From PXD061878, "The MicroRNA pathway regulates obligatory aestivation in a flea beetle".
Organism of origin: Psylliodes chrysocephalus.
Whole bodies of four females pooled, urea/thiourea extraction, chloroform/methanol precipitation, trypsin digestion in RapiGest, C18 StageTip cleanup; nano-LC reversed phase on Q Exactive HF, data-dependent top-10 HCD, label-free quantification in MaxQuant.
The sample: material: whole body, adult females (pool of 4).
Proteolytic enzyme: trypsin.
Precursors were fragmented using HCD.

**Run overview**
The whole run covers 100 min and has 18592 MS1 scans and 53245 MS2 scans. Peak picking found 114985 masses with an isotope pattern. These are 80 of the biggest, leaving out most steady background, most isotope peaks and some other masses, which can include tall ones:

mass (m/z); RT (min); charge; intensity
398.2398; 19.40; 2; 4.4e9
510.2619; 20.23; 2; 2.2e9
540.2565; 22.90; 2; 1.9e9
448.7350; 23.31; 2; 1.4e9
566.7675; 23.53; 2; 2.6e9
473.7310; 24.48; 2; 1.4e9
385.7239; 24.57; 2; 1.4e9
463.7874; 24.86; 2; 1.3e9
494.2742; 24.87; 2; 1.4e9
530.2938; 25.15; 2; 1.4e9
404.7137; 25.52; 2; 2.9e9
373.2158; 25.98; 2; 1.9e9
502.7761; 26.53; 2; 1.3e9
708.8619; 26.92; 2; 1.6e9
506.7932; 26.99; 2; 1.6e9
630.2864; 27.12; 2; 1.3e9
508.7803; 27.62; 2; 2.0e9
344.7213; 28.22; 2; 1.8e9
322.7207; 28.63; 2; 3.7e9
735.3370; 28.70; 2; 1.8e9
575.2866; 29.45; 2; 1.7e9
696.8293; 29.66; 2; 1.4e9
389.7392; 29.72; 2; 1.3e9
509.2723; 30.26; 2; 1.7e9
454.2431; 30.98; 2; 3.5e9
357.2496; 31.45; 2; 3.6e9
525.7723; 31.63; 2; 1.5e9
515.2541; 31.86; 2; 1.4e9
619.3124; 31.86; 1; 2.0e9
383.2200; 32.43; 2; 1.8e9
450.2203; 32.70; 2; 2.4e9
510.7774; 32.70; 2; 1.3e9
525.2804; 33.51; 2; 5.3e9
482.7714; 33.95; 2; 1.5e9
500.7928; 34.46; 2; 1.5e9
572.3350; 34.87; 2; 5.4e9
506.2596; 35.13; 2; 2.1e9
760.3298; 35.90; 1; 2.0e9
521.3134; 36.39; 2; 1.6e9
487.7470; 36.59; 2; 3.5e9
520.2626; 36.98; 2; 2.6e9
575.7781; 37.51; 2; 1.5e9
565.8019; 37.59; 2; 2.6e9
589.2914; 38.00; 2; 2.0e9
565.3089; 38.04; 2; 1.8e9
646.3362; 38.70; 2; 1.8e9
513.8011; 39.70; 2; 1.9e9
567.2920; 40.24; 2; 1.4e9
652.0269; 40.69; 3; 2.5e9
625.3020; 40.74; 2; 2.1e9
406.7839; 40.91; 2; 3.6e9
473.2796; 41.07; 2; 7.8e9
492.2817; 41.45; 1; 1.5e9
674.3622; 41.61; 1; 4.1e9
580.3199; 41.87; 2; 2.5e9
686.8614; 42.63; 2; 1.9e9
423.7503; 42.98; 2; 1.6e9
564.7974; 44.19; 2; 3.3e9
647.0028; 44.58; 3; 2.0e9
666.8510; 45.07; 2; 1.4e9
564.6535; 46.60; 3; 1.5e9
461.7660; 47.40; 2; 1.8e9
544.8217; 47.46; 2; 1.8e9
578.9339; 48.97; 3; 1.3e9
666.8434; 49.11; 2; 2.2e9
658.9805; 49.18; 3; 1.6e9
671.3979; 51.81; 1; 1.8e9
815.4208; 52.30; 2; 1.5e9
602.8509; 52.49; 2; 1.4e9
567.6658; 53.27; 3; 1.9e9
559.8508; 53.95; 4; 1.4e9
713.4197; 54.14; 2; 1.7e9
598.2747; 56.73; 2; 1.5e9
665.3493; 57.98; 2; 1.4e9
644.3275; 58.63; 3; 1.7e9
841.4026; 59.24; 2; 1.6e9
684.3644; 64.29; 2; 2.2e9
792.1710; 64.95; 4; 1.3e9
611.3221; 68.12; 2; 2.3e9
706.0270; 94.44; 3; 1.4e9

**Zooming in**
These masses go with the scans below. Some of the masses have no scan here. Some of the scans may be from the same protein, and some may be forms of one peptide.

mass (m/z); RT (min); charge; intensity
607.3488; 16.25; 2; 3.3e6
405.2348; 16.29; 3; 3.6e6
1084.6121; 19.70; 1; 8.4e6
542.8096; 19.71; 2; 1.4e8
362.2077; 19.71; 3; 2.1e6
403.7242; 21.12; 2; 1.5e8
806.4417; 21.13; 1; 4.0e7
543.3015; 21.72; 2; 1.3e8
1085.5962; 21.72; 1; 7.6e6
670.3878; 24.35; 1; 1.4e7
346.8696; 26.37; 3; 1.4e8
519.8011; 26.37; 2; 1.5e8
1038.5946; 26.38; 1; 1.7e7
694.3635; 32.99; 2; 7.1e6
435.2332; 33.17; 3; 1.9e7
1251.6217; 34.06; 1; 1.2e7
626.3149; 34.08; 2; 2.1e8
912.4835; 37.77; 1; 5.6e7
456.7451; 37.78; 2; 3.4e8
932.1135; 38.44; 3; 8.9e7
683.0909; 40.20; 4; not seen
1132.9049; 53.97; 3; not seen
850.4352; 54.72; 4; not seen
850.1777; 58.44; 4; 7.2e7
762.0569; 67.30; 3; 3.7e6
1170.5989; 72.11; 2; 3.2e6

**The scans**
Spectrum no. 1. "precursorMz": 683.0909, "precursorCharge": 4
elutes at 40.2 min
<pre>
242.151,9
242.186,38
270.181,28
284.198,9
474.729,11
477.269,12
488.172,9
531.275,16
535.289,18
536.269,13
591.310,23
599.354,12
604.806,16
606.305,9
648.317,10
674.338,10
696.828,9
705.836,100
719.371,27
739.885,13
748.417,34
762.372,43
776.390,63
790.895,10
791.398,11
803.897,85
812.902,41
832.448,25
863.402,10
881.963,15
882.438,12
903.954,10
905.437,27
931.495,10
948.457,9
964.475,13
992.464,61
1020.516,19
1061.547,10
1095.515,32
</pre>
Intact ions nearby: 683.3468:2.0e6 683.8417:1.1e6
Assignment: IGEERPHEIFSDLTISEGQNSGSVK, 0.99
Protein: Apolipophorin (PSYICH_LOCUS3168, A0A9P0CET2)
Peak assignments: {"y5": 477.269, "y6": 591.310, "y7": 719.371, "y8": 776.390, "y9": 905.437, "y10": 992.464, "b8": 948.457, "b8 2+": 474.729, "b9": 1061.547, "b9 2+": 531.275, "b10 2+": 604.806, "b11 2+": 648.317, "b12 2+": 705.836, "b13 2+": 762.372, "b14 2+": 812.902, "y17-H2O 2+": 882.438, "b12-H2O 2+": 696.828, "b14-H2O 2+": 803.897, "b16-H2O 2+": 903.954}

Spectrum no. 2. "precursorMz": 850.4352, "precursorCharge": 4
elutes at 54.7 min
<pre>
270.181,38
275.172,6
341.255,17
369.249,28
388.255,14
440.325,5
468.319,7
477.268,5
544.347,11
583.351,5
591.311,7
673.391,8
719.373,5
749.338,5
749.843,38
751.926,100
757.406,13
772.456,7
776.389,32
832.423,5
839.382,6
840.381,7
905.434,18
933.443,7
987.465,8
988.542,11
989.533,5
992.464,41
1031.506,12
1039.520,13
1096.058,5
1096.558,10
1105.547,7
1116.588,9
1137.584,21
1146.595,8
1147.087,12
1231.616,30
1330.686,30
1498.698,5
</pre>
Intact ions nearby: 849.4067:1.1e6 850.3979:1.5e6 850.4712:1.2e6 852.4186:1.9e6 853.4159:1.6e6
Assignment: VIGLNGNIGEERPHEIFSDLTISEGQNSGSVK isolated at M+2, 0.90
Protein: Apolipophorin (PSYICH_LOCUS3168, A0A9P0CET2)
Peak assignments: {"y5": 477.268, "y6": 591.311, "y7": 719.373, "y8": 776.389, "y9": 905.434, "y10": 992.464, "y11": 1105.547, "b3": 270.181, "b11": 1096.558, "b19 2+": 1039.520, "b20 2+": 1096.058, "b21 2+": 1146.595, "b21-H2O 2+": 1137.584, "b21 2+ M+1": 1147.087}

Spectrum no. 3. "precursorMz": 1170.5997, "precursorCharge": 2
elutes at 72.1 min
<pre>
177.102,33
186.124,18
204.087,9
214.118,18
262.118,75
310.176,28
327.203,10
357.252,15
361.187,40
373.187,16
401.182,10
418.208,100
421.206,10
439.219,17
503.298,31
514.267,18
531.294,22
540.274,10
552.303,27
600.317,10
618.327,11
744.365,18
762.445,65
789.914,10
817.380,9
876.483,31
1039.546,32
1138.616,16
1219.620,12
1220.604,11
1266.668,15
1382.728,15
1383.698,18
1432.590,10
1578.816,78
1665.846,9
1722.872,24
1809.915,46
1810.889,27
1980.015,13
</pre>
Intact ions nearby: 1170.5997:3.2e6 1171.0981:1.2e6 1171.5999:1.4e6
Assignment: [Carbamidomethyl]-FGVGISGSPSQQVYNPILEYK, 0.70; alternatively another sequence or form, 0.30
Protein: Apolipophorin (PSYICH_LOCUS3168, A0A9P0CET2), if the peptide is right
Peak assignments: {"y2": 310.176, "y3": 439.219, "y4": 552.303, "y6": 762.445, "y7": 876.483, "y8": 1039.546, "y9": 1138.616, "y10": 1266.668, "y13": 1578.816, "y13 2+": 789.914, "y14": 1665.846, "y15": 1722.872, "y16": 1809.915, "y18": 1980.015, "b2": 262.118, "b3": 361.187, "b4": 418.208, "b5": 531.294, "b6": 618.327, "y3-H2O": 421.206, "b6-H2O": 600.317, "b8-H2O": 744.365, "a1": 177.102, "a5": 503.298, "GVG internal": 214.118, "GVGI internal": 327.203}

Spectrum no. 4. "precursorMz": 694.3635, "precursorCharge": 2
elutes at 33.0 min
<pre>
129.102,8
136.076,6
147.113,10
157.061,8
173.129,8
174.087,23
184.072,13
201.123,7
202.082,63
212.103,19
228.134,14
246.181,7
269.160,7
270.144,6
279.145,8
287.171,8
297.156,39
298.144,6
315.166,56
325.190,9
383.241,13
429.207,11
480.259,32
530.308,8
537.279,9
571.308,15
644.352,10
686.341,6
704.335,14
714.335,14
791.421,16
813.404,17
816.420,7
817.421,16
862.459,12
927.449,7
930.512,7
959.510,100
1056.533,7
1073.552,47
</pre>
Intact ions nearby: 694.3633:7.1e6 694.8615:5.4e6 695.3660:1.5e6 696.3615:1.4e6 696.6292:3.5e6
Assignment: NSINPAFNFHVK, 0.90
Protein: Apolipophorin (PSYICH_LOCUS3168, A0A9P0CET2)
Peak assignments: {"y1": 147.113, "y2": 246.181, "y3": 383.241, "y4": 530.308, "y5": 644.352, "y6": 791.421, "y7": 862.459, "y8": 959.510, "y8 2+": 480.259, "y9": 1073.552, "y9 2+": 537.279, "b2": 202.082, "b3": 315.166, "b4": 429.207, "y1-H2O": 129.102, "y9-NH3": 1056.533, "b2-H2O": 184.072, "b3-H2O": 297.156, "b3-NH3": 298.144, "a2": 174.087, "a3": 287.171, "SI-CO internal": 173.129, "SI internal": 201.123, "NP internal": 212.103, "IN internal": 228.134, "PAFNFH internal": 714.335}

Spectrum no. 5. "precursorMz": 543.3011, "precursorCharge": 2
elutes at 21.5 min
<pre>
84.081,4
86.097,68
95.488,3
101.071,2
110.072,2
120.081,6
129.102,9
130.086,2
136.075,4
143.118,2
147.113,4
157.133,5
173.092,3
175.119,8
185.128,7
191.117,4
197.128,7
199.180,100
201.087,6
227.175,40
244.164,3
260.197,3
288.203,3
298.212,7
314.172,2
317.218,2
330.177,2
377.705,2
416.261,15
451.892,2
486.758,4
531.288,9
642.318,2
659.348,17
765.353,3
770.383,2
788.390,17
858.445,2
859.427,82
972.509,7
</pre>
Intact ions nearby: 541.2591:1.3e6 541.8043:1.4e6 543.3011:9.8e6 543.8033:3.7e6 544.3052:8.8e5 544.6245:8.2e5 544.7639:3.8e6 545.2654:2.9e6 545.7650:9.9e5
Assignment: IIAEQN[Deamidated]GAIR, 0.99
Protein: Apolipophorin (PSYICH_LOCUS3168, A0A9P0CET2)
Peak assignments: {"y1": 175.119, "y2": 288.203, "y4": 416.261, "y5": 531.288, "y6": 659.348, "y6 2+": 330.177, "y7": 788.390, "y8": 859.427, "y9": 972.509, "y9 2+": 486.758, "b2": 227.175, "b3": 298.212, "y6-NH3": 642.318, "y7-H2O": 770.383, "a2": 199.180, "IA-CO internal": 157.133, "AE-CO internal": 173.092, "IA internal": 185.128, "AE internal": 201.087, "IAE internal": 314.172, "imm(L/I)": 86.097, "imm(Q)": 101.071}

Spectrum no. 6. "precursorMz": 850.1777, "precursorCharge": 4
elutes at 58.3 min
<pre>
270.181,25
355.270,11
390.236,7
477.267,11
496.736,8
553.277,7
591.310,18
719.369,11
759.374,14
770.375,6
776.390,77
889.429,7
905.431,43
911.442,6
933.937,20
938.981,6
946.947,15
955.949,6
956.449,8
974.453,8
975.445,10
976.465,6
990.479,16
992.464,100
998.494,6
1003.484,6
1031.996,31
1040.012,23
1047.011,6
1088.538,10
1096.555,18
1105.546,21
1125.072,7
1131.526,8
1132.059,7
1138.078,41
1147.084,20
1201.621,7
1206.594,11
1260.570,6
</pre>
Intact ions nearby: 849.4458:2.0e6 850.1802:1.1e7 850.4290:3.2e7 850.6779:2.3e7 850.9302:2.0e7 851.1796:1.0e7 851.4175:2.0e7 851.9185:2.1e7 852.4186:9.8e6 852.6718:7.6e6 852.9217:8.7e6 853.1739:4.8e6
Relative to scan 1, this peptide measures about 668.35 Da heavier. Recurring here: that scan's y5, y6, y7, y8, y9 and y10. Moved by the same mass, divided by the ion's charge: scan 1's b10 2+ to 938.981 (b17 2+ here), b12 2+ to 1040.012 (b19 2+ here), b13 2+ to 1096.555 (b20 2+ here), b14 2+ to 1147.084 (b21 2+ here).
Assignment: VIGLN[Deamidated]GNIGEERPHEIFSDLTISEGQNSGSVK, 0.70; alternatively VIGLNGN[Deamidated]IGEERPHEIFSDLTISEGQNSGSVK, 0.10; alternatively another sequence or form, 0.20
Protein: Apolipophorin (PSYICH_LOCUS3168, A0A9P0CET2), if the peptide is right
Peak assignments under the best match: {"y4": 390.236, "y5": 477.267, "y6": 591.310, "y7": 719.369, "y8": 776.390, "y9": 905.431, "y10": 992.464, "y10 2+": 496.736, "y11": 1105.546, "y11 2+": 553.277, "y12": 1206.594, "b3": 270.181, "b17 2+": 938.981, "b19 2+": 1040.012, "b20 2+": 1096.555, "b21 2+": 1147.084, "b28 3+": 1003.484, "y10-H2O": 974.453, "y10-NH3": 975.445, "b21-H2O 2+": 1138.078}

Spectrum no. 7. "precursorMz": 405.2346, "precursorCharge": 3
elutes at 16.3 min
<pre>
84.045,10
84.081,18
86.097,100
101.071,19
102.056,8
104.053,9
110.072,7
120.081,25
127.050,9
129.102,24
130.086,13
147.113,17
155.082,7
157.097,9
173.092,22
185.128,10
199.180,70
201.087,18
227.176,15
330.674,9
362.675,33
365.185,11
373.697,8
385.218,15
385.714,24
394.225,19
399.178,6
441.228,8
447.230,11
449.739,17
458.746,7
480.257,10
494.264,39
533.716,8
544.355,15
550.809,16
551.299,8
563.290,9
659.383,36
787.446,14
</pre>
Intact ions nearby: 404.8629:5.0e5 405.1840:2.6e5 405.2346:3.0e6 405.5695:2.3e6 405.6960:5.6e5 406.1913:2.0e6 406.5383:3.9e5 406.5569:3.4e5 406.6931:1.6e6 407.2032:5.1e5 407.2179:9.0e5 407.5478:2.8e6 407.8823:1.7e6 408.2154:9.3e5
Against scan 5, this peptide measures about 128.09 Da heavier. The peaks in common include scan 5's b2. Shifted by that mass, divided by the ion's charge: that scan's y4 to 544.355 (y5 here), y5 to 659.383 (y6 here), y6 to 787.446 (y7 here), y6 2+ to 394.225 (y7 2+ here), y9 2+ to 550.809 (y10 2+ here).
Assignment: IIAEQN[Deamidated]GAIRK, 0.99
Protein: Apolipophorin (PSYICH_LOCUS3168, A0A9P0CET2)
Peak assignments: {"y1": 147.113, "y5": 544.355, "y6": 659.383, "y7": 787.446, "y7 2+": 394.225, "y8 2+": 458.746, "y9 2+": 494.264, "y10 2+": 550.809, "b2": 227.176, "y1-H2O": 129.102, "y1-NH3": 130.086, "y7-NH3 2+": 385.714, "y8-H2O 2+": 449.739, "a2": 199.180, "AE-CO internal": 173.092, "IA internal": 185.128, "AE internal": 201.087, "imm(E-H2O)": 84.045, "imm(K-NH3)": 84.081, "imm(L/I)": 86.097, "imm(Q)": 101.071, "imm(E)": 102.056}

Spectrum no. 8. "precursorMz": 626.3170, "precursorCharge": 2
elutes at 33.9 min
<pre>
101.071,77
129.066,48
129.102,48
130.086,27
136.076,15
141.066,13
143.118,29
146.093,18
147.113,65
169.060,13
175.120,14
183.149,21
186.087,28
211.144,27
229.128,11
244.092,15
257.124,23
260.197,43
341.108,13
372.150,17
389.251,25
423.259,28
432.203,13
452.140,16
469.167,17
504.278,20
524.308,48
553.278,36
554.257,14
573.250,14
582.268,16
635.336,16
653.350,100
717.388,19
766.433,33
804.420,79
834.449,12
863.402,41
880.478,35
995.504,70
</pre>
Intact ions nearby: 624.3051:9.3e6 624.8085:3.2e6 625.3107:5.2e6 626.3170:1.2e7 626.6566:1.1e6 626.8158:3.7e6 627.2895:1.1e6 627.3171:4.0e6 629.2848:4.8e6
Assignment: AGQDNIETYLK, 0.99
Protein: Apolipophorin (PSYICH_LOCUS3168, A0A9P0CET2)
Peak assignments: {"y1": 147.113, "y2": 260.197, "y3": 423.259, "y4": 524.308, "y5": 653.350, "y6": 766.433, "y7": 880.478, "y8": 995.504, "b2": 129.066, "b3": 257.124, "b4": 372.150, "y1-H2O": 129.102, "y1-NH3": 130.086, "y5-H2O": 635.336, "y9-H2O 2+": 553.278, "b5-NH3": 469.167, "a2": 101.071, "a3": 229.128, "GQ internal": 186.087, "QD internal": 244.092, "imm(Y)": 136.076}

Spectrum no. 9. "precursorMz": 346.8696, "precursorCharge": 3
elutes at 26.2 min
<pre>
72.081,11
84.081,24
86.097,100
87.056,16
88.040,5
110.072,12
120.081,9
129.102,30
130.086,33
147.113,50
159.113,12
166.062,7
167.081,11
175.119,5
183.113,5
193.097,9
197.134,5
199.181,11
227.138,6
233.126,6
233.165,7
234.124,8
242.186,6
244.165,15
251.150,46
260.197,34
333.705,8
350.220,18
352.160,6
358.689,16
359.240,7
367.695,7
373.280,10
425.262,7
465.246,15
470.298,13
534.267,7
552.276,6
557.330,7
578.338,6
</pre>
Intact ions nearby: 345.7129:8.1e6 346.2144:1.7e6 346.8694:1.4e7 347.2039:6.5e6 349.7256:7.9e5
Assignment: LHVDSNLLK, 0.99
Protein: Apolipophorin (PSYICH_LOCUS3168, A0A9P0CET2)
Peak assignments: {"y1": 147.113, "y2": 260.197, "y3": 373.280, "y4 2+": 244.165, "b2": 251.150, "b3": 350.220, "b4": 465.246, "b4 2+": 233.126, "b5": 552.276, "y1-H2O": 129.102, "y1-NH3": 130.086, "y2-H2O": 242.186, "y4-NH3": 470.298, "y5-NH3": 557.330, "b5-H2O": 534.267, "HVD internal": 352.160, "imm(V)": 72.081, "imm(K-NH3)": 84.081, "imm(L/I)": 86.097, "imm(N)": 87.056, "imm(D)": 88.040, "imm(H)": 110.072}

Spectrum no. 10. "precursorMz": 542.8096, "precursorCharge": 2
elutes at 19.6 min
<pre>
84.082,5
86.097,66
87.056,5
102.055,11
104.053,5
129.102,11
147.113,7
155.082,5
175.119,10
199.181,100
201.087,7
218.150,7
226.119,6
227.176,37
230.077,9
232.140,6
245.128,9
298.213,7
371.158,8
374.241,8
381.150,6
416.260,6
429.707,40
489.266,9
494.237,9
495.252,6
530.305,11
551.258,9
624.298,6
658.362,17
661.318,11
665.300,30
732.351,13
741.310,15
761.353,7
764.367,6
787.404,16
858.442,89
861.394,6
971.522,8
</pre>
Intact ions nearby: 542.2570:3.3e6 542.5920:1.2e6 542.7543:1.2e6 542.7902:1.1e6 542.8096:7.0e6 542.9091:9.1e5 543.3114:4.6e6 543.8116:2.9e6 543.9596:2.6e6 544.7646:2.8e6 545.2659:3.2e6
Relative to scan 5, the neutral mass is about 0.98 Da lighter. The peaks in common include that scan's b2, b3, y1 and y4. Shifted by that mass: that scan's y5 to 530.305, y6 to 658.362, y7 to 787.404, y8 to 858.442, y9 to 971.522.
Assignment: IIAEQNGAIR, 0.99
Protein: Apolipophorin (PSYICH_LOCUS3168, A0A9P0CET2)
Peak assignments: {"y1": 175.119, "y4": 416.260, "y5": 530.305, "y6": 658.362, "y7": 787.404, "y8": 858.442, "y9": 971.522, "b2": 227.176, "b3": 298.213, "a2": 199.181, "AE internal": 201.087, "imm(L/I)": 86.097, "imm(N)": 87.056, "imm(E)": 102.055}

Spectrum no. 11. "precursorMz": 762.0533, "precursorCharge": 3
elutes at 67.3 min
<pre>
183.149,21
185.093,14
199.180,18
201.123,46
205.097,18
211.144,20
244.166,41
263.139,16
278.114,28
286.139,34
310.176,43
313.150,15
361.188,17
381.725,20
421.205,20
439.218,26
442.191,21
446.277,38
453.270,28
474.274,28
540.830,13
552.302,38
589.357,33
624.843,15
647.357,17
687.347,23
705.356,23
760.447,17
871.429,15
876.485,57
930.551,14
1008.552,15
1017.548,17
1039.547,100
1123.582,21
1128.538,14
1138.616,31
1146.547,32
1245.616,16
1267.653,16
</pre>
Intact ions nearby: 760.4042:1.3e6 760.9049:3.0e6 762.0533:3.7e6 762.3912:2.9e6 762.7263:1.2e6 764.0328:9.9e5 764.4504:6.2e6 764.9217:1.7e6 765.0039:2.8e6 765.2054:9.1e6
Assignment: FGVGISGSPSQQ[Deamidated]VYNPILEYK, 0.85; alternatively FGVGISGSPSQ[Deamidated]QVYNPILEYK, 0.15
Protein: Apolipophorin (PSYICH_LOCUS3168, A0A9P0CET2)
Peak assignments under the best match: {"y2": 310.176, "y3": 439.218, "y4": 552.302, "y6 2+": 381.725, "y7": 876.485, "y8": 1039.547, "y9": 1138.616, "y10": 1267.653, "b2": 205.097, "b4": 361.188, "b5": 474.274, "b8": 705.356, "b12": 1146.547, "b13": 1245.616, "y3-H2O": 421.205, "b8-H2O": 687.347, "b10-H2O": 871.429, "b12-H2O": 1128.538, "a5": 446.277, "PI-CO internal": 183.149, "SP internal": 185.093, "IS internal": 201.123, "PI internal": 211.144, "VY internal": 263.139, "YN internal": 278.114, "PSQ internal": 313.150, "PSQQ[Deamidated] internal": 442.191, "PILE internal": 453.270}

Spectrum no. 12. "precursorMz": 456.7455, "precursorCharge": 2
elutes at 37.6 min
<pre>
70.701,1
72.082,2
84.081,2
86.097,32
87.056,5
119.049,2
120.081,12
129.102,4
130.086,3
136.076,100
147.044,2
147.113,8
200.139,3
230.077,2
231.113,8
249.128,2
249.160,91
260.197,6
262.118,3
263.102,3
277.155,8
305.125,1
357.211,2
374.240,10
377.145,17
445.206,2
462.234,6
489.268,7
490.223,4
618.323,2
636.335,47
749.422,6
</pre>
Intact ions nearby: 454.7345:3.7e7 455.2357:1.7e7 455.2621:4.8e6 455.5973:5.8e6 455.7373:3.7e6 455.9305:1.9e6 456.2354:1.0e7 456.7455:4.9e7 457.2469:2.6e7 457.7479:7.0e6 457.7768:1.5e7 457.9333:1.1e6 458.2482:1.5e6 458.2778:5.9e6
Assignment: YIFDNIK, 0.99
Protein: Apolipophorin (PSYICH_LOCUS3168, A0A9P0CET2)
Peak assignments: {"y1": 147.113, "y2": 260.197, "y3": 374.240, "y4": 489.268, "y5": 636.335, "y6": 749.422, "b2": 277.155, "y1-H2O": 129.102, "y1-NH3": 130.086, "y3-NH3": 357.211, "y5-H2O": 618.323, "a2": 249.160, "DN internal": 230.077, "FD internal": 263.102, "FDN internal": 377.145, "imm(K-NH3)": 84.081, "imm(L/I)": 86.097, "imm(N)": 87.056, "imm(F)": 120.081, "imm(Y)": 136.076}

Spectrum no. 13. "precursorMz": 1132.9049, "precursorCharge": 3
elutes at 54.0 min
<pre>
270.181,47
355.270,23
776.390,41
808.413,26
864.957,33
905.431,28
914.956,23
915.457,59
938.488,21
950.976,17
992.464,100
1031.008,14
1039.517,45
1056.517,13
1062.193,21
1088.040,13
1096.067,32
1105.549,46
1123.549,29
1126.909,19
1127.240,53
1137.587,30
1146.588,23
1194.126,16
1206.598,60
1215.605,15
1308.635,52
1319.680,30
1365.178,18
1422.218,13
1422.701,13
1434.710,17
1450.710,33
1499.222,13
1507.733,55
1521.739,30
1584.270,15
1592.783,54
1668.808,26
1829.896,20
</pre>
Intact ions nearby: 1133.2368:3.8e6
Relative to scan 1, the neutral mass is about 667.36 Da heavier. Recurring here: that scan's y8, y9 and y10. Moved by the same mass, divided by the ion's charge: scan 1's b8 2+ to 808.413 (b15 2+ here), b9 2+ to 864.957 (b16 2+ here), b10 2+ to 938.488 (b17 2+ here), b12 2+ to 1039.517 (b19 2+ here), b13 2+ to 1096.067 (b20 2+ here).
Assignment: VIGLNGNIGEERPHEIFSDLTISEGQNSGSVK, 0.99
Protein: Apolipophorin (PSYICH_LOCUS3168, A0A9P0CET2)
Peak assignments: {"y8": 776.390, "y9": 905.431, "y10": 992.464, "y11": 1105.549, "y12": 1206.598, "y13": 1319.680, "y14": 1434.710, "y15": 1521.739, "y16": 1668.808, "y22 2+": 1215.605, "y24 2+": 1308.635, "y25 2+": 1365.178, "y27 2+": 1450.710, "y28 2+": 1507.733, "y30 2+": 1592.783, "y30 3+": 1062.193, "b3": 270.181, "b15 2+": 808.413, "b16 2+": 864.957, "b17 2+": 938.488, "b19 2+": 1039.517, "b20 2+": 1096.067, "b21 2+": 1146.588, "y28-NH3 2+": 1499.222, "y30-NH3 2+": 1584.270, "b19-NH3 2+": 1031.008, "b21-H2O 2+": 1137.587, "b22-H2O 2+": 1194.126, "parent-H2O 3+": 1126.909, "parent-NH3 3+": 1127.240}

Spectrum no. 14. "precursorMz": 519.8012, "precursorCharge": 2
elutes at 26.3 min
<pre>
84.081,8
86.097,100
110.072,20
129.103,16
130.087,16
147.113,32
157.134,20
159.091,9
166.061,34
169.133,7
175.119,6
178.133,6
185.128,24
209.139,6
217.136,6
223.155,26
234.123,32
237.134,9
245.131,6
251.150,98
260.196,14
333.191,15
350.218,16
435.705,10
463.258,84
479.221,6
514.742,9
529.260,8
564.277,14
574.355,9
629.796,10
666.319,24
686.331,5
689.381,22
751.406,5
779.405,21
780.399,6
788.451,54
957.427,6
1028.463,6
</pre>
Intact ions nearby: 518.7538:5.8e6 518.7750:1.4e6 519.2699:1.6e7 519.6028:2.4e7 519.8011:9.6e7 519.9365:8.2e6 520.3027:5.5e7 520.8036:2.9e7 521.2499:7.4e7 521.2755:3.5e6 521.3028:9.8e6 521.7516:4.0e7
Same neutral mass as scan 9, at another charge and at about the same time. The peaks in common include that scan's b2, b3, y1 and y2.
Assignment: LHVDSNLLK, 0.99
Protein: Apolipophorin (PSYICH_LOCUS3168, A0A9P0CET2)
Peak assignments: {"y1": 147.113, "y2": 260.196, "y5": 574.355, "y6": 689.381, "y7": 788.451, "y8 2+": 463.258, "b2": 251.150, "b3": 350.218, "b6": 666.319, "b7": 779.405, "y1-H2O": 129.103, "y1-NH3": 130.087, "a2": 223.155, "a7": 751.406, "HV-CO internal": 209.139, "HV internal": 237.134, "imm(K-NH3)": 84.081, "imm(L/I)": 86.097, "imm(H)": 110.072}

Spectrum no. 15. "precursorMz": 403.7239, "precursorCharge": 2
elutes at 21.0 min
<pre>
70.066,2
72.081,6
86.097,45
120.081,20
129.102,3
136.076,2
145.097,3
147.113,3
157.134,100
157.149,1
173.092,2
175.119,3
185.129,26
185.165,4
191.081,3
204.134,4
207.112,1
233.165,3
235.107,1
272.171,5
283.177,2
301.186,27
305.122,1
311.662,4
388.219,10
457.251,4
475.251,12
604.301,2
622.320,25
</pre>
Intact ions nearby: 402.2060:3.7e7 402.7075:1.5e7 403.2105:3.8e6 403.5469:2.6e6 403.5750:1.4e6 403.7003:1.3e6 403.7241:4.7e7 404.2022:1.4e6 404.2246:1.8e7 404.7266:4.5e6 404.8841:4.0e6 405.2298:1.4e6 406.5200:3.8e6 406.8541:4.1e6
Assignment: AIFSSPGK, 0.99
Protein: Apolipophorin (PSYICH_LOCUS3168, A0A9P0CET2)
Peak assignments: {"y1": 147.113, "y2": 204.134, "y3": 301.186, "y4": 388.219, "y5": 475.251, "y6": 622.320, "y6 2+": 311.662, "b2": 185.129, "y1-H2O": 129.102, "y3-H2O": 283.177, "a2": 157.134, "FS-CO internal": 207.112, "FS internal": 235.107, "imm(P)": 70.066, "imm(L/I)": 86.097, "imm(F)": 120.081}

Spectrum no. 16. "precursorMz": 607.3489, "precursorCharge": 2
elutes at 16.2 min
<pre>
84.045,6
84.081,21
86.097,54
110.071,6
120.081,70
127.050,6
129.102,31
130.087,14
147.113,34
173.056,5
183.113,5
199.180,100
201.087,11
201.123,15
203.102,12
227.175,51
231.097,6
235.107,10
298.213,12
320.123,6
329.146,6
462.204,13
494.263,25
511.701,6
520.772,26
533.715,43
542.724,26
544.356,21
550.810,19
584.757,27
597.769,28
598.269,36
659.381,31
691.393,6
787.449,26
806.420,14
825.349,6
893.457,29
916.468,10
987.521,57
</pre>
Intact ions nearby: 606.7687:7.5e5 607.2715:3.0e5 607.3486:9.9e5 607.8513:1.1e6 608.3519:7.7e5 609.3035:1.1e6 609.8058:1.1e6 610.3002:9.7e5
Same neutral mass as scan 7, in a different charge state and at about the same time. The peaks in common include that scan's b2, y1, y5, y6, y7, y9 2+ and y10 2+.
Assignment: IIAEQN[Deamidated]GAIRK, 0.99
Protein: Apolipophorin (PSYICH_LOCUS3168, A0A9P0CET2)
Peak assignments: {"y1": 147.113, "y5": 544.356, "y6": 659.381, "y7": 787.449, "y9": 987.521, "y9 2+": 494.263, "y10 2+": 550.810, "b2": 227.175, "b3": 298.213, "y1-H2O": 129.102, "y1-NH3": 130.087, "a2": 199.180, "N[Deamidated]G internal": 173.056, "AE internal": 201.087, "AEQ internal": 329.146, "imm(E-H2O)": 84.045, "imm(K-NH3)": 84.081, "imm(L/I)": 86.097}

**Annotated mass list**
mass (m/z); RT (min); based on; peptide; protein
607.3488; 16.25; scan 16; IIAEQN[Deamidated]GAIRK; Apolipophorin (A0A9P0CET2)
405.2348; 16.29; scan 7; IIAEQN[Deamidated]GAIRK; Apolipophorin (A0A9P0CET2)
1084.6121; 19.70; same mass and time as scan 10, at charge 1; IIAEQNGAIR; Apolipophorin (A0A9P0CET2)
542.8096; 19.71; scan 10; IIAEQNGAIR; Apolipophorin (A0A9P0CET2)
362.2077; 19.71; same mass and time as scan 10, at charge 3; IIAEQNGAIR; Apolipophorin (A0A9P0CET2)
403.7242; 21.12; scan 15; AIFSSPGK; Apolipophorin (A0A9P0CET2)
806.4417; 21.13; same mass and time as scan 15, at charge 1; AIFSSPGK; Apolipophorin (A0A9P0CET2)
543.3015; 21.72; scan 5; IIAEQN[Deamidated]GAIR; Apolipophorin (A0A9P0CET2)
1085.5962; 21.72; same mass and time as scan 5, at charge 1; IIAEQN[Deamidated]GAIR; Apolipophorin (A0A9P0CET2)
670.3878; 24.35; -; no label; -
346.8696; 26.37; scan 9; LHVDSNLLK; Apolipophorin (A0A9P0CET2)
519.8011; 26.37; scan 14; LHVDSNLLK; Apolipophorin (A0A9P0CET2)
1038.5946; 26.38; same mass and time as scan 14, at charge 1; LHVDSNLLK; Apolipophorin (A0A9P0CET2)
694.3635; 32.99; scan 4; NSINPAFNFHVK; Apolipophorin (A0A9P0CET2)
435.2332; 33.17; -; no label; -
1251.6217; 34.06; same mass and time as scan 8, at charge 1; AGQDNIETYLK; Apolipophorin (A0A9P0CET2)
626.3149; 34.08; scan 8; AGQDNIETYLK; Apolipophorin (A0A9P0CET2)
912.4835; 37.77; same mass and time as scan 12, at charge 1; YIFDNIK; Apolipophorin (A0A9P0CET2)
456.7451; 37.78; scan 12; YIFDNIK; Apolipophorin (A0A9P0CET2)
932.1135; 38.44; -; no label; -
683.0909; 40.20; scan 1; IGEERPHEIFSDLTISEGQNSGSVK; Apolipophorin (A0A9P0CET2)
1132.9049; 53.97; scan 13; VIGLNGNIGEERPHEIFSDLTISEGQNSGSVK; Apolipophorin (A0A9P0CET2)
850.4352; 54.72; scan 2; VIGLNGNIGEERPHEIFSDLTISEGQNSGSVK isolated at M+2; Apolipophorin (A0A9P0CET2)
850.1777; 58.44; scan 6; VIGLN[Deamidated]GNIGEERPHEIFSDLTISEGQNSGSVK (uncertain); Apolipophorin (A0A9P0CET2), if the peptide is right
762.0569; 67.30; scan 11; FGVGISGSPSQQ[Deamidated]VYNPILEYK (site uncertain); Apolipophorin (A0A9P0CET2)
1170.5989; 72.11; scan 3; [Carbamidomethyl]-FGVGISGSPSQQVYNPILEYK (uncertain); Apolipophorin (A0A9P0CET2), if the peptide is right

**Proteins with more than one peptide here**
- Scans 1, 2, 4, 5, 7, 8, 9, 10, 11, 12, 13, 14, 15 and 16: 10 peptides of Apolipophorin (PSYICH_LOCUS3168, A0A9P0CET2). These scans cover residues 1040-1047, 1068-1099, 1114-1131, 1139-1170, 1173-1181 and 1188-1199 of its 3356 residues. Scans 3 and 6 may belong here too.